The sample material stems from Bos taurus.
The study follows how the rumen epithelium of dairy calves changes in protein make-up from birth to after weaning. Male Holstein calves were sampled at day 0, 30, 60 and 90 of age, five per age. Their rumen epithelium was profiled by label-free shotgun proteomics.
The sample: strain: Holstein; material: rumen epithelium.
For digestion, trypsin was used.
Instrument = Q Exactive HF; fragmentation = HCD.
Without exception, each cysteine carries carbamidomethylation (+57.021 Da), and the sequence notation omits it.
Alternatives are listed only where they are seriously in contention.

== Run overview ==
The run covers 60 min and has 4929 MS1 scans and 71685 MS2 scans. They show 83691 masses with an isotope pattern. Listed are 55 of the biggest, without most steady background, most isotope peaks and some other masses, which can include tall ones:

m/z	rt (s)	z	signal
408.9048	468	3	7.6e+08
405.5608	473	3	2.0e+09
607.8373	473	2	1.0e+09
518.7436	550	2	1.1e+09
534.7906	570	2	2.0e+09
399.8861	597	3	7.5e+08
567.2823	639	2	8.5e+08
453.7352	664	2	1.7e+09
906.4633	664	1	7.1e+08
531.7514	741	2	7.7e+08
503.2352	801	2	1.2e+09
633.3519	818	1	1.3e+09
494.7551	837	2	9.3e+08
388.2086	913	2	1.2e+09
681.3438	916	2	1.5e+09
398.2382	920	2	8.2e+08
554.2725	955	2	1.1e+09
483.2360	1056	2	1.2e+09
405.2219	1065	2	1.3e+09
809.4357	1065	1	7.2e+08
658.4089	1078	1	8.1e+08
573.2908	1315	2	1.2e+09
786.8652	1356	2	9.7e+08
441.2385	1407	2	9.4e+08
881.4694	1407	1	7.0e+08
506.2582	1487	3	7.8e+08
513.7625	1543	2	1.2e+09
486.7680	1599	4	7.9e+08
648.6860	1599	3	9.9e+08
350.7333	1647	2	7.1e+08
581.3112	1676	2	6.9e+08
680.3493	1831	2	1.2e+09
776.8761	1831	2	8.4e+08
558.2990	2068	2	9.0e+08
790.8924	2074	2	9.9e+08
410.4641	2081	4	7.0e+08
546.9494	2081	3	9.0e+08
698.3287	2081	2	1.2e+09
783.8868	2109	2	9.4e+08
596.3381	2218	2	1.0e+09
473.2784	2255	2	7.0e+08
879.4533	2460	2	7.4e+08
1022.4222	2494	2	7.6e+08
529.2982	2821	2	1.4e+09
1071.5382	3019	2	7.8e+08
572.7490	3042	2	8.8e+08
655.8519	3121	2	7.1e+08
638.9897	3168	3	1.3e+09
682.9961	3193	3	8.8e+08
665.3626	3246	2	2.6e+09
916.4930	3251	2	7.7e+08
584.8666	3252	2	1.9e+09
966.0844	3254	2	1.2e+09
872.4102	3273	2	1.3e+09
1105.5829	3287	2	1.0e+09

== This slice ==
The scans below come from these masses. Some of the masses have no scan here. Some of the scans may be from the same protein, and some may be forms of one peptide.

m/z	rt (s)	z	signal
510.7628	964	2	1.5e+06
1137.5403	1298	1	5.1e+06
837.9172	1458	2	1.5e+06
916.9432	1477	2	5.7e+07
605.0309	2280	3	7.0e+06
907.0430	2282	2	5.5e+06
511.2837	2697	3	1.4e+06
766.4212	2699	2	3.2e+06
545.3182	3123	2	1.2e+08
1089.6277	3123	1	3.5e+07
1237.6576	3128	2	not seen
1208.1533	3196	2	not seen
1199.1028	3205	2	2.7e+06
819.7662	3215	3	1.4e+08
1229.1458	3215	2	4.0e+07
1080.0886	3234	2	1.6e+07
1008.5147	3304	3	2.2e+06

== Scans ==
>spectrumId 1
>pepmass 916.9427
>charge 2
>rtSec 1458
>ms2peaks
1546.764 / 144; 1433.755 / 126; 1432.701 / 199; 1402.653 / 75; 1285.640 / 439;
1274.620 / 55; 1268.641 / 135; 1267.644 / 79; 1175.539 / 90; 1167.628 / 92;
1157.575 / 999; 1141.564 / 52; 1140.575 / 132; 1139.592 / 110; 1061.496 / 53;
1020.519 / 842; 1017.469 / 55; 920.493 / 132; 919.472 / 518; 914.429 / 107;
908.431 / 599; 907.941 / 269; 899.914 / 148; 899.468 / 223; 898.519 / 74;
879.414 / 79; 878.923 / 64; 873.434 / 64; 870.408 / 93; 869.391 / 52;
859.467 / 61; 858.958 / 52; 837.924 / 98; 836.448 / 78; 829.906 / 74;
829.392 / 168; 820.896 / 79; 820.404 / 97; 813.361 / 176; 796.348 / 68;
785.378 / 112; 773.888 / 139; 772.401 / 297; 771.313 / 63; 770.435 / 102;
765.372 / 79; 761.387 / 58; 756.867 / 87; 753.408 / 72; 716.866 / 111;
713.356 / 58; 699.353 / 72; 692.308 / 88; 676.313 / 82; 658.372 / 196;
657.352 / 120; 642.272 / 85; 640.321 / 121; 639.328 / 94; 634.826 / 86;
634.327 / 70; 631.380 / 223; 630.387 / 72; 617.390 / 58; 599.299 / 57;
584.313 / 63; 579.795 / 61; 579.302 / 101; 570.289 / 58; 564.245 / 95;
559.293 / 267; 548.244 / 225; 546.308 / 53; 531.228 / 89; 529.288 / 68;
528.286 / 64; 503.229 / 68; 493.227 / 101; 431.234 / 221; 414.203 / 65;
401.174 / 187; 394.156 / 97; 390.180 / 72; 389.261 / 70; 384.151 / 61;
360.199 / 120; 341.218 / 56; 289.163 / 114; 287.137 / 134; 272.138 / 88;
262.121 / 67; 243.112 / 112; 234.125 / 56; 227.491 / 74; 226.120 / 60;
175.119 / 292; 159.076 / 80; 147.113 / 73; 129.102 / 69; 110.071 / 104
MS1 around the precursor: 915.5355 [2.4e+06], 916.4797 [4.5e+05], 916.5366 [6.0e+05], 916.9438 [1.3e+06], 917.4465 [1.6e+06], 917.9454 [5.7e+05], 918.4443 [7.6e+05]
Match: SAQNFQHTFNVQAANR
Estimated confidence: 0.99
Source protein: Alpha-2-macroglobulin like 1 (A2ML1, F1MB32)
Peaks accounted for: {"y10": 1157.575, "y9": 1020.519, "prec-NH3 2+": 908.431, "y8": 919.472, "y11": 1285.640, "y7": 772.401, "y1": 175.119, "prec-H2O 2+": 907.941, "y5": 559.293, "b5": 548.244, "y4": 431.234, "y12": 1432.701, "y6": 658.372, "b4": 401.174, "b7": 813.361, "y14-NH3 2+": 829.392, "y13": 1546.764, "y13 2+": 773.888, "b3": 287.137, "y10-NH3": 1140.575, "y3": 360.199, "y2": 289.163, "y12 2+": 716.866, "y10-H2O": 1139.592, "b8": 914.429, "immonium H": 110.071, "y10 2+": 579.302, "y14 2+": 837.924, "b10": 1175.539, "b5-NH3": 531.228, "y2-NH3": 272.138, "y11-H2O 2+ isotope": 634.826, "b6": 676.313, "b2": 159.076, "y13-NH3 2+": 765.372, "b15-H2O 2+": 820.896, "y11-H2O": 1267.644, "b12": 1402.653, "int QNF": 390.180, "y11-H2O 2+": 634.327, "b7-NH3": 796.348, "int NF": 262.121, "y4-NH3": 414.203, "y15 2+": 873.434, "b4-NH3": 384.151, "y10-H2O 2+": 570.289, "int NF-CO": 234.125, "b9": 1061.496}

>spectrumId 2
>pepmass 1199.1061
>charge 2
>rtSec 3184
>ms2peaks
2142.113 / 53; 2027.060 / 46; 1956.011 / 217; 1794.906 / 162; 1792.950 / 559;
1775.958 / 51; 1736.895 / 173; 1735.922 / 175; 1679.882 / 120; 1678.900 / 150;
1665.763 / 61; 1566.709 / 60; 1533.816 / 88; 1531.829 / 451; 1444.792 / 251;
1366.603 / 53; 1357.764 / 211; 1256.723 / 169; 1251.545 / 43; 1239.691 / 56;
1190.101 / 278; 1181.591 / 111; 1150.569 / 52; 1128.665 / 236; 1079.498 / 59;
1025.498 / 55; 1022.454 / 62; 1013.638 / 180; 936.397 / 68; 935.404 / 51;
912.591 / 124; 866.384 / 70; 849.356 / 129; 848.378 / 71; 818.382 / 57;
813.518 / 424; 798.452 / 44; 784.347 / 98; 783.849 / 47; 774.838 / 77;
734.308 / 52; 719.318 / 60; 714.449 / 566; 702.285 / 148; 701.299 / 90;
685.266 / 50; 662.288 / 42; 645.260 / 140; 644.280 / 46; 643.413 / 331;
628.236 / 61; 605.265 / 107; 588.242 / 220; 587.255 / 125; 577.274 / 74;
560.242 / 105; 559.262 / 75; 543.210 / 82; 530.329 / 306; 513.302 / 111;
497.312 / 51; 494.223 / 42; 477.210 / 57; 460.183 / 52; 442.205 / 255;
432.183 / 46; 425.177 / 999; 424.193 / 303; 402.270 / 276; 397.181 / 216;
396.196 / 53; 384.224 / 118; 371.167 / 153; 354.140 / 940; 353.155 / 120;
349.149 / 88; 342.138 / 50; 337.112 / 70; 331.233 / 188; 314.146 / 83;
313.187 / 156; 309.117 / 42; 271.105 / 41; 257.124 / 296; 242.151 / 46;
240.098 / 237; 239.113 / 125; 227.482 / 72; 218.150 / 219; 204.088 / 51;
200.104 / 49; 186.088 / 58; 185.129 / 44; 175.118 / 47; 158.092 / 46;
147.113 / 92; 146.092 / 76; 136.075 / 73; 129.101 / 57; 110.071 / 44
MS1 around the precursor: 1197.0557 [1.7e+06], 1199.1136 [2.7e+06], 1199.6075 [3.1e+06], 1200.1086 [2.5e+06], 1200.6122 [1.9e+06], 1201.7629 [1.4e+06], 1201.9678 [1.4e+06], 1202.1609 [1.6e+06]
Match: QQNAYGGFSSTQDTVVALQALAK
Estimated confidence: 0.99
Source protein: Alpha-2-macroglobulin like 1 (A2ML1, F1MB32)
Peaks accounted for: {"b4-NH3": 425.177, "b3-NH3": 354.140, "y7": 714.449, "y18": 1792.950, "y15": 1531.829, "y8": 813.518, "y6": 643.413, "y5": 530.329, "b4-H2O": 424.193, "b2": 257.124, "prec-H2O 2+": 1190.101, "y4": 402.270, "b4": 442.205, "y14": 1444.792, "b2-NH3": 240.098, "y11": 1128.665, "b5-NH3": 588.242, "y2": 218.150, "y19": 1956.011, "y13": 1357.764, "y3": 331.233, "y10": 1013.638, "y17": 1735.922, "y12": 1256.723, "int ALQ": 313.187, "b3": 371.167, "y16": 1678.900, "b7-NH3": 702.285, "b6-NH3": 645.260, "b8-NH3": 849.356, "b5-H2O": 587.255, "b2-H2O": 239.113, "y9": 912.591, "b3-H2O": 353.155, "int ALQA": 384.224, "y5-NH3": 513.302, "b5": 605.265, "y1": 147.113, "b7-H2O": 701.299, "int NAY": 349.149, "int QNA": 314.146, "a5": 577.274, "immonium Y": 136.075, "b8-H2O": 848.378, "b8": 866.384, "b9-NH3": 936.397, "b16-H2O": 1665.763, "b7": 719.318, "int NA": 186.088, "int QNAY": 477.210, "y1-H2O": 129.101, "y12-NH3": 1239.691, "b9-H2O": 935.404, "int QA": 200.104, "int LQ": 242.151, "y20": 2027.060, "int NA-CO": 158.092, "b6-H2O": 644.280, "int AL": 185.129, "b12-H2O": 1251.545, "b6": 662.288}

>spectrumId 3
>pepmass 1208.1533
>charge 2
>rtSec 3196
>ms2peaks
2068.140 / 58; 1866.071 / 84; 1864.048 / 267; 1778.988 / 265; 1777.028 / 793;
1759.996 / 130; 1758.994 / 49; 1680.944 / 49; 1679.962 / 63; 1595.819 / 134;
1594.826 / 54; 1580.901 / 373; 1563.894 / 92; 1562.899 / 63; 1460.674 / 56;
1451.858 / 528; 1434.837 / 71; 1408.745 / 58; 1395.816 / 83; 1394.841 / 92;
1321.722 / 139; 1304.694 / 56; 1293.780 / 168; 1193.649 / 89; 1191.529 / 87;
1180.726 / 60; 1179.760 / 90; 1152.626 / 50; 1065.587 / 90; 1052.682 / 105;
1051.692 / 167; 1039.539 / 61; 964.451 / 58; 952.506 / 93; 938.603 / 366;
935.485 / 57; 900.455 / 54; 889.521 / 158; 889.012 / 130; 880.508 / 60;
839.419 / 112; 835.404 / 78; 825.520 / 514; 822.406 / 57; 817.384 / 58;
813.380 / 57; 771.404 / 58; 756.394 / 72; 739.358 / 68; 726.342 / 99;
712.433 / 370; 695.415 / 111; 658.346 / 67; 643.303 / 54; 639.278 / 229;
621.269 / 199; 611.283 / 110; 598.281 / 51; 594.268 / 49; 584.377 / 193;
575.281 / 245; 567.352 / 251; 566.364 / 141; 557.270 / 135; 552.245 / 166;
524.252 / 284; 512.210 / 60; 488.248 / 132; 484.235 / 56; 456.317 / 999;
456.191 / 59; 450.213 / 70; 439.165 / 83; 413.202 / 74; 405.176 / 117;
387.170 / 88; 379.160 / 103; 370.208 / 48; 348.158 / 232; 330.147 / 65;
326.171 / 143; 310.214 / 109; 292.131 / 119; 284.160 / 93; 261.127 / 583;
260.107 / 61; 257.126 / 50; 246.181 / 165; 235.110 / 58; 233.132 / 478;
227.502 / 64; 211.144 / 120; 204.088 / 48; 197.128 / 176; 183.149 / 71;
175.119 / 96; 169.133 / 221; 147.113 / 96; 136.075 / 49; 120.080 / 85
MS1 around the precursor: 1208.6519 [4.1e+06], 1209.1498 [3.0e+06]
Match: M(ox)LSGFSPVEGTNQLLLQQPLVK
Estimated confidence: 0.99
Source protein: Alpha-2-macroglobulin like 1 (A2ML1, F1MB32)
Peaks accounted for: {"y4": 456.317, "y16": 1777.028, "b2": 261.127, "y13": 1451.858, "y7": 825.520, "a2": 233.132, "y14": 1580.901, "y6": 712.433, "y8": 938.603, "a5": 524.252, "y17": 1864.048, "y5-NH3": 567.352, "b6-CH4SO": 575.281, "b3": 348.158, "b6": 639.278, "b6-H2O": 621.269, "y5": 584.377, "b2-CH4SO": 197.128, "y11": 1293.780, "y9": 1051.692, "b5": 552.245, "y2": 246.181, "y16 2+ isotope": 889.521, "int PVE": 326.171, "b5-CH4SO": 488.248, "y16-NH3": 1759.996, "y16 2+": 889.012, "int PL": 211.144, "int SGF": 292.131, "b4": 405.176, "y6-NH3": 695.415, "a6": 611.283, "int PLV": 310.214, "int SGFS": 379.160, "y1": 147.113, "b3-CH4SO": 284.160, "y12": 1394.841, "y14-NH3": 1563.894, "y10": 1179.760, "b4-H2O": 387.170, "immonium F": 120.080, "b8": 835.404, "int SPVE": 413.202, "int PL-CO": 183.149, "y13-NH3": 1434.837, "b3-H2O": 330.147, "y14-H2O": 1562.899, "y15": 1679.962, "y16-NH3 2+": 880.508, "b9": 964.451, "int FS": 235.110, "b8-H2O": 817.384, "y19": 2068.140, "b8-CH4SO": 771.404, "b14-NH3": 1460.674, "int PVEGTN": 598.281, "int QQ": 257.126, "y16-H2O": 1758.994, "int LQQ": 370.208}

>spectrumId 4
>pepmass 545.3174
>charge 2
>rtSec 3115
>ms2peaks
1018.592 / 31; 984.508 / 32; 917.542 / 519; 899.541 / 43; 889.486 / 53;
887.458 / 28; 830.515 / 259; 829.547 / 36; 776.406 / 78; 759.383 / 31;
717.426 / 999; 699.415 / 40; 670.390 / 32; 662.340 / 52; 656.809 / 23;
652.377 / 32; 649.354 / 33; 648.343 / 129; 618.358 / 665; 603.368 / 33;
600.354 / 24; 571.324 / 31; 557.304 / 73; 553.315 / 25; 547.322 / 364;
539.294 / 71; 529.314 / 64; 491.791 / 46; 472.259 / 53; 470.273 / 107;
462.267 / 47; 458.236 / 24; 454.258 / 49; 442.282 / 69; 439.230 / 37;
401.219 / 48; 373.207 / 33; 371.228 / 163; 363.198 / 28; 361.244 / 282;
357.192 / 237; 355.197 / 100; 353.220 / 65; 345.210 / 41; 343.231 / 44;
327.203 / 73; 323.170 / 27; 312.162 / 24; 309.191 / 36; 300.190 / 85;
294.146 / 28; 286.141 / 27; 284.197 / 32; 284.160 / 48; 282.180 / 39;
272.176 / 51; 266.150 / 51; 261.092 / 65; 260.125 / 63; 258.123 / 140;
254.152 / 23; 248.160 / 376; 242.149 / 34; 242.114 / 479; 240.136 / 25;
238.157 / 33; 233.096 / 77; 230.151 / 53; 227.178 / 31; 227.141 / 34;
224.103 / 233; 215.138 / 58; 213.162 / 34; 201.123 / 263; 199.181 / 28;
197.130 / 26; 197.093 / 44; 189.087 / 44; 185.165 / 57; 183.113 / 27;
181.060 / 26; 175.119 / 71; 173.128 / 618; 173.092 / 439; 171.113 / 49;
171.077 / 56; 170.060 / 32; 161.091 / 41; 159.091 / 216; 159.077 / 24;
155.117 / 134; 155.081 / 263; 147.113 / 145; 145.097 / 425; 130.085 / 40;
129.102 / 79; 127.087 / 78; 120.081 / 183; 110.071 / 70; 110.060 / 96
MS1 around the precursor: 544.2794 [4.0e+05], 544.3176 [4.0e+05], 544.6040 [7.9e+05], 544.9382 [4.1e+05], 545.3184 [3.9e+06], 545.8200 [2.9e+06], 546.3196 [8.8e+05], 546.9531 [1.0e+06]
Match: ATSIVAWLTK
Estimated confidence: 0.99
Source protein: Alpha-2-macroglobulin like 1 (A2ML1, F1MB32)
Peaks accounted for: {"y6": 717.426, "y5": 618.358, "int SI-CO": 173.128, "y8": 917.542, "b3-H2O": 242.114, "b2": 173.092, "a2": 145.097, "y2": 248.160, "y4": 547.322, "y3": 361.244, "b2-H2O": 155.081, "int SI": 201.123, "y7": 830.515, "int VAW": 357.192, "immonium W": 159.091, "int SIVA": 371.228, "y1": 147.113, "int AW": 258.123, "int IVAW": 470.273, "b4-H2O": 355.197, "int SIV": 300.190, "y1-H2O": 129.102, "y4-H2O": 529.314, "b3": 260.125, "int LT": 215.138, "int TS-H2O": 171.077, "y2-H2O": 230.151, "int VA": 171.113, "b5-H2O": 454.258, "int WLT": 401.219, "int TS": 189.087, "y3-H2O": 343.231, "y8-H2O": 899.541, "a4": 345.210, "int TS-CO": 161.091, "y1-NH3": 130.085, "y6-H2O": 699.415, "int SIV-H2O": 282.180, "b4": 373.207, "int IVA": 284.197, "y9": 1018.592, "int SI-H2O": 183.113, "int LT-H2O": 197.130, "y5-H2O": 600.354}

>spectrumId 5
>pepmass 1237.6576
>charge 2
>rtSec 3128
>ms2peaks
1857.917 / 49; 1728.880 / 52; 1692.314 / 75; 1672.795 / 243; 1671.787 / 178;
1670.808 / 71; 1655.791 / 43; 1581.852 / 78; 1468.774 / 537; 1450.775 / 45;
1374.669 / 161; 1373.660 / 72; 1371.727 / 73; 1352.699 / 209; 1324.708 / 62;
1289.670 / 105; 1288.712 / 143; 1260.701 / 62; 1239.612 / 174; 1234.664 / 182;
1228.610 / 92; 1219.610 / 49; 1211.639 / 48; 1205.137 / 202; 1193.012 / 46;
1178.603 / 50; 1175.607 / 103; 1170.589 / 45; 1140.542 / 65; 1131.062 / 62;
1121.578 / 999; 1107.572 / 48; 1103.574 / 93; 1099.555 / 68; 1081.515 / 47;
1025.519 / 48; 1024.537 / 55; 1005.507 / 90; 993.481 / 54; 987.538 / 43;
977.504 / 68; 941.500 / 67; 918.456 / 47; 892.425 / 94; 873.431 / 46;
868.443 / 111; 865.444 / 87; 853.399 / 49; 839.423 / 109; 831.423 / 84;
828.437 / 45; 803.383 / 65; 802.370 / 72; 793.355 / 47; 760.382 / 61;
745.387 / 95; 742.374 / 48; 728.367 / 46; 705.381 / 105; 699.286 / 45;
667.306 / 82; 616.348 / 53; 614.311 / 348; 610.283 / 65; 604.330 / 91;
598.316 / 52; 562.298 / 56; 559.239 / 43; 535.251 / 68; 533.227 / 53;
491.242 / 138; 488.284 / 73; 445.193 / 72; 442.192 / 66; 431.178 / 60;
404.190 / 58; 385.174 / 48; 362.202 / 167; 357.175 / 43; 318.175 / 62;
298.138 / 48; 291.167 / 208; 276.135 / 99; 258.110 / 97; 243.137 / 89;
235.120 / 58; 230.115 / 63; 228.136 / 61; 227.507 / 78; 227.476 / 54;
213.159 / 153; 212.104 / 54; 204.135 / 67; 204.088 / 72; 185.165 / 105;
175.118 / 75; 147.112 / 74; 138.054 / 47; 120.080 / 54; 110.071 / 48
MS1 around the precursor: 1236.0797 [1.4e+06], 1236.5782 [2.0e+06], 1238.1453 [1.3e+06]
Match: LVFQQEM(ox)LPHIPGVYTLEASGK at M+1
Estimated confidence: 0.90
Source protein: Alpha-2-macroglobulin like 1 (A2ML1, F1MB32)
Peaks accounted for: {"y11": 1121.578, "y14": 1468.774, "b11": 1352.699, "y3": 291.167, "prec-CH4SO 2+": 1205.137, "y12": 1234.664, "b10": 1239.612, "y4": 362.202, "b2": 213.159, "y5": 491.242, "y8": 868.443, "y7": 705.381, "a2": 185.165, "int FQ": 276.135, "int QE": 258.110, "b6": 745.387, "b7": 892.425, "y11-H2O": 1103.574, "prec-NH3 2+": 1228.610, "y6": 604.330, "b8": 1005.507, "y15": 1581.852, "y1": 147.112, "b4": 488.284, "y13": 1371.727, "a8": 977.504, "y2": 204.135, "b8-CH4SO": 941.500, "a11": 1324.708, "y20 2+": 1131.062, "int PH": 235.120, "int FQQ": 404.190, "y10": 1024.537, "immonium F": 120.080, "b5": 616.348, "y16": 1728.880, "y17": 1857.917, "immonium H": 110.071, "b6-NH3": 728.367, "y14-H2O": 1450.775}

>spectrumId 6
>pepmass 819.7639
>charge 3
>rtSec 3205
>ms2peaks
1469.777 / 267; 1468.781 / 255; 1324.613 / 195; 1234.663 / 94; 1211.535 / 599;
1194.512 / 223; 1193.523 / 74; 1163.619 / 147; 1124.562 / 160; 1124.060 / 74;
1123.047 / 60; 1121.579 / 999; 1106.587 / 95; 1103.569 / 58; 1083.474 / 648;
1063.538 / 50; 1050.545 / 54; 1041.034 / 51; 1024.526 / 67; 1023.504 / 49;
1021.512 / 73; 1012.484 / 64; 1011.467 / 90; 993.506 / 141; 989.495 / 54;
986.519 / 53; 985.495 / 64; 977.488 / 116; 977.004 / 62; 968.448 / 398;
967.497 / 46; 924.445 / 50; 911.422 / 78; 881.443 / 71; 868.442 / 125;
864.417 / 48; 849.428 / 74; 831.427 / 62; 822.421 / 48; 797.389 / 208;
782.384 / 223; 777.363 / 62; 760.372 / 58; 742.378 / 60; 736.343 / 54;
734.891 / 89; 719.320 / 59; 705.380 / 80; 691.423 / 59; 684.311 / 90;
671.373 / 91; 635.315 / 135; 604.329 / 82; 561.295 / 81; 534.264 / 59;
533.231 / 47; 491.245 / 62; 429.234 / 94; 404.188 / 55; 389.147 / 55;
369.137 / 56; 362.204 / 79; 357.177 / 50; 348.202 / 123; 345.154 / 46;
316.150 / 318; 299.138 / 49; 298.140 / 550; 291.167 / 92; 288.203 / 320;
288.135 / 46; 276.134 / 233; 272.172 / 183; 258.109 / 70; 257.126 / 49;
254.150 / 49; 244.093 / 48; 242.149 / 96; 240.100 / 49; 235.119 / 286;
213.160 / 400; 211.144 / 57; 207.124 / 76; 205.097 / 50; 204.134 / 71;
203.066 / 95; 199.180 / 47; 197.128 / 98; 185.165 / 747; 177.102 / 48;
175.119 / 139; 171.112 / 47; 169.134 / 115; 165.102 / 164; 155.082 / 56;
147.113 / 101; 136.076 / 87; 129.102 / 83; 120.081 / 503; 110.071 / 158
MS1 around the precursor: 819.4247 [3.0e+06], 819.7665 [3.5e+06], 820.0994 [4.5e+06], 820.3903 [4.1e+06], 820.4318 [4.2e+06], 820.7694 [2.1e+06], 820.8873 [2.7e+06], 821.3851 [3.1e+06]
Match: LVFQQEMLPHIPGVYTLEASGK
Estimated confidence: 0.99
Source protein: Alpha-2-macroglobulin like 1 (A2ML1, F1MB32)
Peaks accounted for: {"y11": 1121.579, "a2": 185.165, "immonium F": 120.081, "b2": 213.160, "y14 isotope": 1469.777, "y14": 1468.781, "immonium H": 110.071, "y8": 868.442, "int LPH": 348.202, "y1": 147.113, "y12": 1234.663, "y3": 291.167, "y14 2+": 734.891, "immonium Y": 136.076, "y1-H2O": 129.102, "y6": 604.329, "y11 2+": 561.295, "y7": 705.380, "y4": 362.204, "y2": 204.134, "y10": 1024.526, "y18 2+": 985.495, "y5": 491.245, "y18-NH3 2+": 977.004, "y11-H2O": 1103.569, "int QEM": 389.147, "y19-NH3 2+": 1041.034, "int PGV": 254.150, "int FQQE": 533.231, "y9": 967.497}
Likely co-fragmented peptide: DSLLQDGEFTMDLR, charge 2, m/z 820.38; its peaks: y1 175.119, b2 203.066, y2 288.203, b3 316.150, b4 429.234, y5 635.315, y6 782.384, y7 911.422, y8 968.448, y9 1083.474, y10 1211.535, y11 1324.613

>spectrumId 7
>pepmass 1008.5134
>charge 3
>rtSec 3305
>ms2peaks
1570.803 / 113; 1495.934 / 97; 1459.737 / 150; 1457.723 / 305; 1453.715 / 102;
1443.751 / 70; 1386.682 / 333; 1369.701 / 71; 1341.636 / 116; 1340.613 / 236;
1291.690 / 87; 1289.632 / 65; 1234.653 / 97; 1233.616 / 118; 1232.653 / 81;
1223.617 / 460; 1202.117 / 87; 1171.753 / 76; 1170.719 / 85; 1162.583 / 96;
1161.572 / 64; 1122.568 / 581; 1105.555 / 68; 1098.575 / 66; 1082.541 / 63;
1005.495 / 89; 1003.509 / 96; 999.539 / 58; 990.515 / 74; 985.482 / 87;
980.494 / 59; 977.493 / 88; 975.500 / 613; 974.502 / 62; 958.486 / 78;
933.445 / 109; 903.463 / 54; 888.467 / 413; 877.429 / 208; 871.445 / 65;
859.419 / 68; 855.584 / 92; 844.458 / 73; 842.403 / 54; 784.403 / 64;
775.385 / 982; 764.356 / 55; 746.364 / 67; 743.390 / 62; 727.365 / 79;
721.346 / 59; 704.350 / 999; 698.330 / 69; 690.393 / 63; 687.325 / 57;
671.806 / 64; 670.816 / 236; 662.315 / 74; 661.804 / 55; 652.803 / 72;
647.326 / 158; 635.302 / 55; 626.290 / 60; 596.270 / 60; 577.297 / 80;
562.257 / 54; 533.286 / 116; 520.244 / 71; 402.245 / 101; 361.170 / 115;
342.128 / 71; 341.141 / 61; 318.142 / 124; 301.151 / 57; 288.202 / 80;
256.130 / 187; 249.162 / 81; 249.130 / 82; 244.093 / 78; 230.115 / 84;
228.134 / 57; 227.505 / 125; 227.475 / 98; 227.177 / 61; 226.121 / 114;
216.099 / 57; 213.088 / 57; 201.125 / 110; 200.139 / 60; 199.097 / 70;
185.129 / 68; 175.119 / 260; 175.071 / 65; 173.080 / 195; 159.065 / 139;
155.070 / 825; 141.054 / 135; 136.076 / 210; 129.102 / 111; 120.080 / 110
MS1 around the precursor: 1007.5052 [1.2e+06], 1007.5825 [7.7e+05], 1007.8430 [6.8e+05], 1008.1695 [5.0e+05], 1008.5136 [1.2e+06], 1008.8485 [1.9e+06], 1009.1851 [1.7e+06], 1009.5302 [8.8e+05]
Match: SSVSSTTNLYTQALLAYTFSLAGNMNIR
Estimated confidence: 0.99
Source protein: Alpha-2-macroglobulin like 1 (A2ML1, F1MB32)
Peaks accounted for: {"y6": 704.350, "y7": 775.385, "y9": 975.500, "y10": 1122.568, "y11": 1223.617, "y8": 888.467, "y12": 1386.682, "y13": 1457.723, "y1": 175.119, "immonium Y": 136.076, "b9": 877.429, "b3-H2O": 256.130, "y5": 647.326, "y27-H2O 2+": 1459.737, "y4": 533.286, "b4": 361.170, "y14": 1570.803, "immonium F": 120.080, "int SL": 201.125, "b14": 1453.715, "y3": 402.245, "int TQ": 230.115, "y2": 288.202, "b9-H2O": 859.419, "int AL": 185.129, "b2": 175.071, "y8-NH3": 871.445, "int LL": 227.177, "int NL-CO": 200.139, "y6-NH3": 687.325, "int TQA": 301.151, "int NL": 228.134, "int TN": 216.099}

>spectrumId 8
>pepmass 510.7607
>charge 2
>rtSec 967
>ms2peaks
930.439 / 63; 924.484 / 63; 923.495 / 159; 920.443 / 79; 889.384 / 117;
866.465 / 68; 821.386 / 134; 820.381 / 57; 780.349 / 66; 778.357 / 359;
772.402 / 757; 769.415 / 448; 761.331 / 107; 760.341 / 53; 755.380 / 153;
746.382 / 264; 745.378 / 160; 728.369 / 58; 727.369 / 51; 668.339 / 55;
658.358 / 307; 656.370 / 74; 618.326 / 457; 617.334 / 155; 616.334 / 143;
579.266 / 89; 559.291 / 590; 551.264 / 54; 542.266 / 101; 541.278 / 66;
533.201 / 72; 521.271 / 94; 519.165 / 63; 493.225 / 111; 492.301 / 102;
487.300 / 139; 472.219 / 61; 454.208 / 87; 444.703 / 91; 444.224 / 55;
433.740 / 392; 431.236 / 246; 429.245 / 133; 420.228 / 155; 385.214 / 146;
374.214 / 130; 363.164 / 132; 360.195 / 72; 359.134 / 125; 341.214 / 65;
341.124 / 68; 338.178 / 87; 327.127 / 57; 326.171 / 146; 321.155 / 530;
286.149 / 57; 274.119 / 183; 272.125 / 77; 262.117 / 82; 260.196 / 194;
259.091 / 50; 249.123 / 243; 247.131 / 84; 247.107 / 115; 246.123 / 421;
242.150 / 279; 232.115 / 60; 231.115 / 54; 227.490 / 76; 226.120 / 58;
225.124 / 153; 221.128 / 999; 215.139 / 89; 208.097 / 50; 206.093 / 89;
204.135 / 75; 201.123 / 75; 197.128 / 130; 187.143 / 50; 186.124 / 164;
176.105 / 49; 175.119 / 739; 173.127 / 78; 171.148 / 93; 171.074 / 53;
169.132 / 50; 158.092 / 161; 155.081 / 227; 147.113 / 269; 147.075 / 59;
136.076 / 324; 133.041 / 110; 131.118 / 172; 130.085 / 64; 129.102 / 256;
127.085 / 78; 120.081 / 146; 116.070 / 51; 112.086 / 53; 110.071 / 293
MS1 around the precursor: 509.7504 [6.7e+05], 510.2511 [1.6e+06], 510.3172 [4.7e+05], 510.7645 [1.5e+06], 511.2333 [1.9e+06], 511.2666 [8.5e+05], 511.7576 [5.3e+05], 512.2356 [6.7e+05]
Against scan 1, the neutral mass is about 812.36 Da lighter. Shared peaks include scan 1's y1, y3, y4, y5, y6 and y7.
Match: TFNVQAANR
Estimated confidence: 0.99
Source protein: Alpha-2-macroglobulin like 1 (A2ML1, F1MB32)
Peaks accounted for: {"a2": 221.128, "y7": 772.402, "y1": 175.119, "y5": 559.291, "y6": 658.358, "y4": 431.236, "b2": 249.123, "y1-NH3": 158.092, "y7-NH3": 755.380, "immonium F": 120.081, "b3": 363.164, "y5-NH3": 542.266, "y3": 360.195, "b4-H2O": 444.224, "b2-H2O": 231.115, "immonium R-NH3": 112.086}

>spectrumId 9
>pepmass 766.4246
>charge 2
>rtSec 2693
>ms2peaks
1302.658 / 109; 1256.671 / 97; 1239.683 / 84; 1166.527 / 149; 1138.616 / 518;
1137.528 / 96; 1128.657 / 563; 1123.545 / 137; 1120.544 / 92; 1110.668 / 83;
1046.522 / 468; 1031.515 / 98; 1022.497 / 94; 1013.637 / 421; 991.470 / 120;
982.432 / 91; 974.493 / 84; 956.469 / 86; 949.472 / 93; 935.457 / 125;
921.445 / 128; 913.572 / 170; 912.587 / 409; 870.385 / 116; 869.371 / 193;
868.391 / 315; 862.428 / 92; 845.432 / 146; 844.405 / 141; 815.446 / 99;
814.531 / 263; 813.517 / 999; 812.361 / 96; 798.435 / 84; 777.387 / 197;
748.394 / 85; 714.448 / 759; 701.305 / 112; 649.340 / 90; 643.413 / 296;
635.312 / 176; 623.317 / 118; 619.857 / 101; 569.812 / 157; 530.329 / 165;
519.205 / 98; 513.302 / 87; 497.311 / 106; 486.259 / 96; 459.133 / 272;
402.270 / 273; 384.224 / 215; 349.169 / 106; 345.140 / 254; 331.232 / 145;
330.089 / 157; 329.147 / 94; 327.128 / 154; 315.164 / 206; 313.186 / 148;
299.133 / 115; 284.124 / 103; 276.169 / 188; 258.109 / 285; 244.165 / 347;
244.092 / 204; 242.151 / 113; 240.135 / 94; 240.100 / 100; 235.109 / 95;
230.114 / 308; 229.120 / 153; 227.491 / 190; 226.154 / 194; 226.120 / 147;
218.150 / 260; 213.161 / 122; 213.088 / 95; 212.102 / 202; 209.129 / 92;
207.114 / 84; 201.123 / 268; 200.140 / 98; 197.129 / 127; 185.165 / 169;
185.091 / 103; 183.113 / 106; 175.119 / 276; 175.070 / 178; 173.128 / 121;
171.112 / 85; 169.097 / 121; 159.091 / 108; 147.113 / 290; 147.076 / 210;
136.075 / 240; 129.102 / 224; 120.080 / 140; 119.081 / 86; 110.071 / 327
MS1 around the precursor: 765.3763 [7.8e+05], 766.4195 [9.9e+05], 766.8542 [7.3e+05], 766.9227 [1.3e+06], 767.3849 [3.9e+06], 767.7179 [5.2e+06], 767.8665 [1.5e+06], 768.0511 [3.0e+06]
Compared with scan 2, this peptide measures about 865.36 Da lighter. Shared peaks include scan 2's y4, y5, y6, y7, y8, y9, y10 and y11.
Match: SSTQDTVVALQALAK
Estimated confidence: 0.99
Source protein: Alpha-2-macroglobulin like 1 (A2ML1, F1MB32)
Peaks accounted for: {"y8": 813.517, "y7": 714.448, "y11": 1128.657, "y10": 1013.637, "y9": 912.587, "y6": 643.413, "y1": 147.113, "b3-H2O": 258.109, "y4": 402.270, "y2-NH3": 201.123, "y2": 218.150, "int TQD": 345.140, "y1-H2O": 129.102, "int ALQA": 384.224, "a2": 147.076, "b2": 175.070, "y5": 530.329, "int TQD-H2O": 327.128, "int ALQ": 313.186, "y3": 331.232, "b7-H2O": 701.305, "y12-H2O 2+": 619.857, "y2-H2O": 200.140, "b5": 519.205, "y5-NH3": 513.302, "y12-NH3": 1239.683}

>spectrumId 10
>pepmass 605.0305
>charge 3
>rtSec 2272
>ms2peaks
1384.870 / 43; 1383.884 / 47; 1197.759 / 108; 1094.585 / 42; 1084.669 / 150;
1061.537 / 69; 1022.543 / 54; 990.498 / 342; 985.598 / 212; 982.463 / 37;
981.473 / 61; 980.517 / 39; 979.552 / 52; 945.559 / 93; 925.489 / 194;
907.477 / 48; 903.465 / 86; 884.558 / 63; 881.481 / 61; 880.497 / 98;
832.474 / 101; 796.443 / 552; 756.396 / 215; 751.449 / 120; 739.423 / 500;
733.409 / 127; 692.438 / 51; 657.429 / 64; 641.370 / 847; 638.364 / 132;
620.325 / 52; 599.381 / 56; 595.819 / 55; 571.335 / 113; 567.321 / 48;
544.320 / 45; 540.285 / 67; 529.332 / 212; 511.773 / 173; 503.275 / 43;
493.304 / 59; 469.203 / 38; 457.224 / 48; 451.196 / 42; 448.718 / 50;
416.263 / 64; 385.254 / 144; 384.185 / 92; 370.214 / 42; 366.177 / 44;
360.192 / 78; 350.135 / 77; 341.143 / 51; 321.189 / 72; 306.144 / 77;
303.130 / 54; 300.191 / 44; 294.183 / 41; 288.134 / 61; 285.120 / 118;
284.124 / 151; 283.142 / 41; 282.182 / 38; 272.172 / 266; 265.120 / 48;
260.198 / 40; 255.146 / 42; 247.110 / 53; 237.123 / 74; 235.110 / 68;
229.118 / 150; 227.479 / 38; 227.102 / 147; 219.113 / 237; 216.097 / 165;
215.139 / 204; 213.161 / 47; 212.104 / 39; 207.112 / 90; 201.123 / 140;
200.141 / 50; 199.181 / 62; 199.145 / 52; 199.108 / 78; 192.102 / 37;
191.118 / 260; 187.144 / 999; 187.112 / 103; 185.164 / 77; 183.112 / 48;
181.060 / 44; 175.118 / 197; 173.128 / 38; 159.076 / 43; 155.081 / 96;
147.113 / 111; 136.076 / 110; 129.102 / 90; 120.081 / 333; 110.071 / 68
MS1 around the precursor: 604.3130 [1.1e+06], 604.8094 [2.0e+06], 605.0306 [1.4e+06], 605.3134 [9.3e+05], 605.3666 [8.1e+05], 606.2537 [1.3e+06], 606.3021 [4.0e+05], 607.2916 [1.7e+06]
Match: TISQSVLVTNLKPATIK
Estimated confidence: 0.98
Source protein: Alpha-2-macroglobulin like 1 (A2ML1, F1MB32)
Peaks accounted for: {"a2": 187.144, "y9": 985.598, "y5": 529.332, "b2": 215.139, "y10": 1084.669, "int SQS-H2O": 285.120, "y1": 147.113, "y11": 1197.759, "y1-H2O": 129.102, "y6": 657.429, "y8": 884.558, "y9 2+": 493.304, "y11 2+": 599.381, "int SQS": 303.130, "y13 2+": 692.438, "int SVL": 300.191, "y2": 260.198, "int SVL-H2O": 282.182}

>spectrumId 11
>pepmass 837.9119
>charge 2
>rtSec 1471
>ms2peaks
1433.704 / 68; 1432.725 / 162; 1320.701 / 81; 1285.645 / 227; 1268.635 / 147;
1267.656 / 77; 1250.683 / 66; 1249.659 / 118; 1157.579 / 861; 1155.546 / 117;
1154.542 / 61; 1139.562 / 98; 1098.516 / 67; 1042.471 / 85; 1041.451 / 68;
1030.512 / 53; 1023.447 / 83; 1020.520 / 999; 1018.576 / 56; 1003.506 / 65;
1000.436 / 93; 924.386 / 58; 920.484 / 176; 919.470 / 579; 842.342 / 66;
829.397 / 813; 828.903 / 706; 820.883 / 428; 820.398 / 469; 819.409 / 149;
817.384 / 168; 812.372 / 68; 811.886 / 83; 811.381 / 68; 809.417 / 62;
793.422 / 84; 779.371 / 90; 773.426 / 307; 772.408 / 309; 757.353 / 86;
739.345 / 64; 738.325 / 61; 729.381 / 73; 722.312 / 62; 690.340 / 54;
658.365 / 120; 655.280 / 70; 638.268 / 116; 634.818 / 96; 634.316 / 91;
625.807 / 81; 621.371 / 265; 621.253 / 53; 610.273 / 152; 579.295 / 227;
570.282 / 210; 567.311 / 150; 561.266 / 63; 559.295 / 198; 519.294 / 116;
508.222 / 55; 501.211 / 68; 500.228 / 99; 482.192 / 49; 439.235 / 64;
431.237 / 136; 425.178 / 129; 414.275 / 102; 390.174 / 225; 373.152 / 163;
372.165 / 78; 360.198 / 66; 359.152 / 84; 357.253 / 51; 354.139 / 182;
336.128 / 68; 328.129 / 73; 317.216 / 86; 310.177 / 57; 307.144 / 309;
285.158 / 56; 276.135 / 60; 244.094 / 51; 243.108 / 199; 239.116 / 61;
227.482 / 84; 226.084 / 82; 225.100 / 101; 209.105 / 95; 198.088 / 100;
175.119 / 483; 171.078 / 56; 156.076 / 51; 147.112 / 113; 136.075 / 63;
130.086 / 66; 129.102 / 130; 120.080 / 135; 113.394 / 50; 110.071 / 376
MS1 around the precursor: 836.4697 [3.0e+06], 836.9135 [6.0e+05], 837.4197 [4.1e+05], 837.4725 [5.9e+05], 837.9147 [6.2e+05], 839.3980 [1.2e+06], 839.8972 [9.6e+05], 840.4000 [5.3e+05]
Against scan 1, this peptide measures about 158.06 Da lighter. The peaks in common include scan 1's y6, y7, y8, y9, y10, y10 2+, y11 and y12. Shifted by that mass: that scan's b4 to 243.108 (b2 here), b5 to 390.174 (b3 here).
Match: QNFQHTFNVQAANR
Estimated confidence: 0.99
Source protein: Alpha-2-macroglobulin like 1 (A2ML1, F1MB32)
Peaks accounted for: {"y9": 1020.520, "y10": 1157.579, "prec-NH3 2+": 829.397, "prec-H2O 2+": 828.903, "y8": 919.470, "y1": 175.119, "immonium H": 110.071, "y7": 772.408, "y11": 1285.645, "y10 2+": 579.295, "b3": 390.174, "y10-H2O 2+": 570.282, "b2": 243.108, "y5": 559.295, "b3-NH3": 373.152, "y12": 1432.725, "y4": 431.237, "immonium F": 120.080, "y6": 658.365, "b5-NH3": 638.268, "b2-H2O": 225.100, "b4-H2O": 500.228, "y10-H2O": 1139.562, "y11-NH3 2+": 634.818, "b8-NH3": 1000.436, "y11-H2O 2+": 634.316, "b2-NH3": 226.084, "b3-H2O": 372.165, "b4-NH3": 501.211, "b9-H2O": 1098.516, "y3": 360.198, "y9-NH3": 1003.506, "b6-H2O": 738.325, "int FQ": 276.135}

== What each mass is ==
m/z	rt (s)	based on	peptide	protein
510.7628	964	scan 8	TFNVQAANR	A2ML1
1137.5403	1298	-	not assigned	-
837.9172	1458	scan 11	QNFQHTFNVQAANR	A2ML1
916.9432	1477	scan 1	SAQNFQHTFNVQAANR	A2ML1
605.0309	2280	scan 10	TISQSVLVTNLKPATIK	A2ML1
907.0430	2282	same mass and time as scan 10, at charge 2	TISQSVLVTNLKPATIK	A2ML1
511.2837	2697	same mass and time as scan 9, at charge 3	SSTQDTVVALQALAK	A2ML1
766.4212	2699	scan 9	SSTQDTVVALQALAK	A2ML1
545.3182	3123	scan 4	ATSIVAWLTK	A2ML1
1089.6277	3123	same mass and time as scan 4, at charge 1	ATSIVAWLTK	A2ML1
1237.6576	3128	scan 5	LVFQQEM(ox)LPHIPGVYTLEASGK at M+1	A2ML1
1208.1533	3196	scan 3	M(ox)LSGFSPVEGTNQLLLQQPLVK	A2ML1
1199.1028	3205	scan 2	QQNAYGGFSSTQDTVVALQALAK	A2ML1
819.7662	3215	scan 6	LVFQQEMLPHIPGVYTLEASGK	A2ML1
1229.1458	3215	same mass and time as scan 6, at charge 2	LVFQQEMLPHIPGVYTLEASGK	A2ML1
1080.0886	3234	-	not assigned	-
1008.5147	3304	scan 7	SSVSSTTNLYTQALLAYTFSLAGNMNIR	A2ML1

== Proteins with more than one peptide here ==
- Scans 1, 2, 3, 4, 5, 6, 7, 8, 9, 10 and 11: 10 peptides of Alpha-2-macroglobulin like 1 (A2ML1, F1MB32). These scans cover residues 1130-1157, 1222-1254, 1272-1309, 1375-1396 and 1422-1438 of its 1458 residues.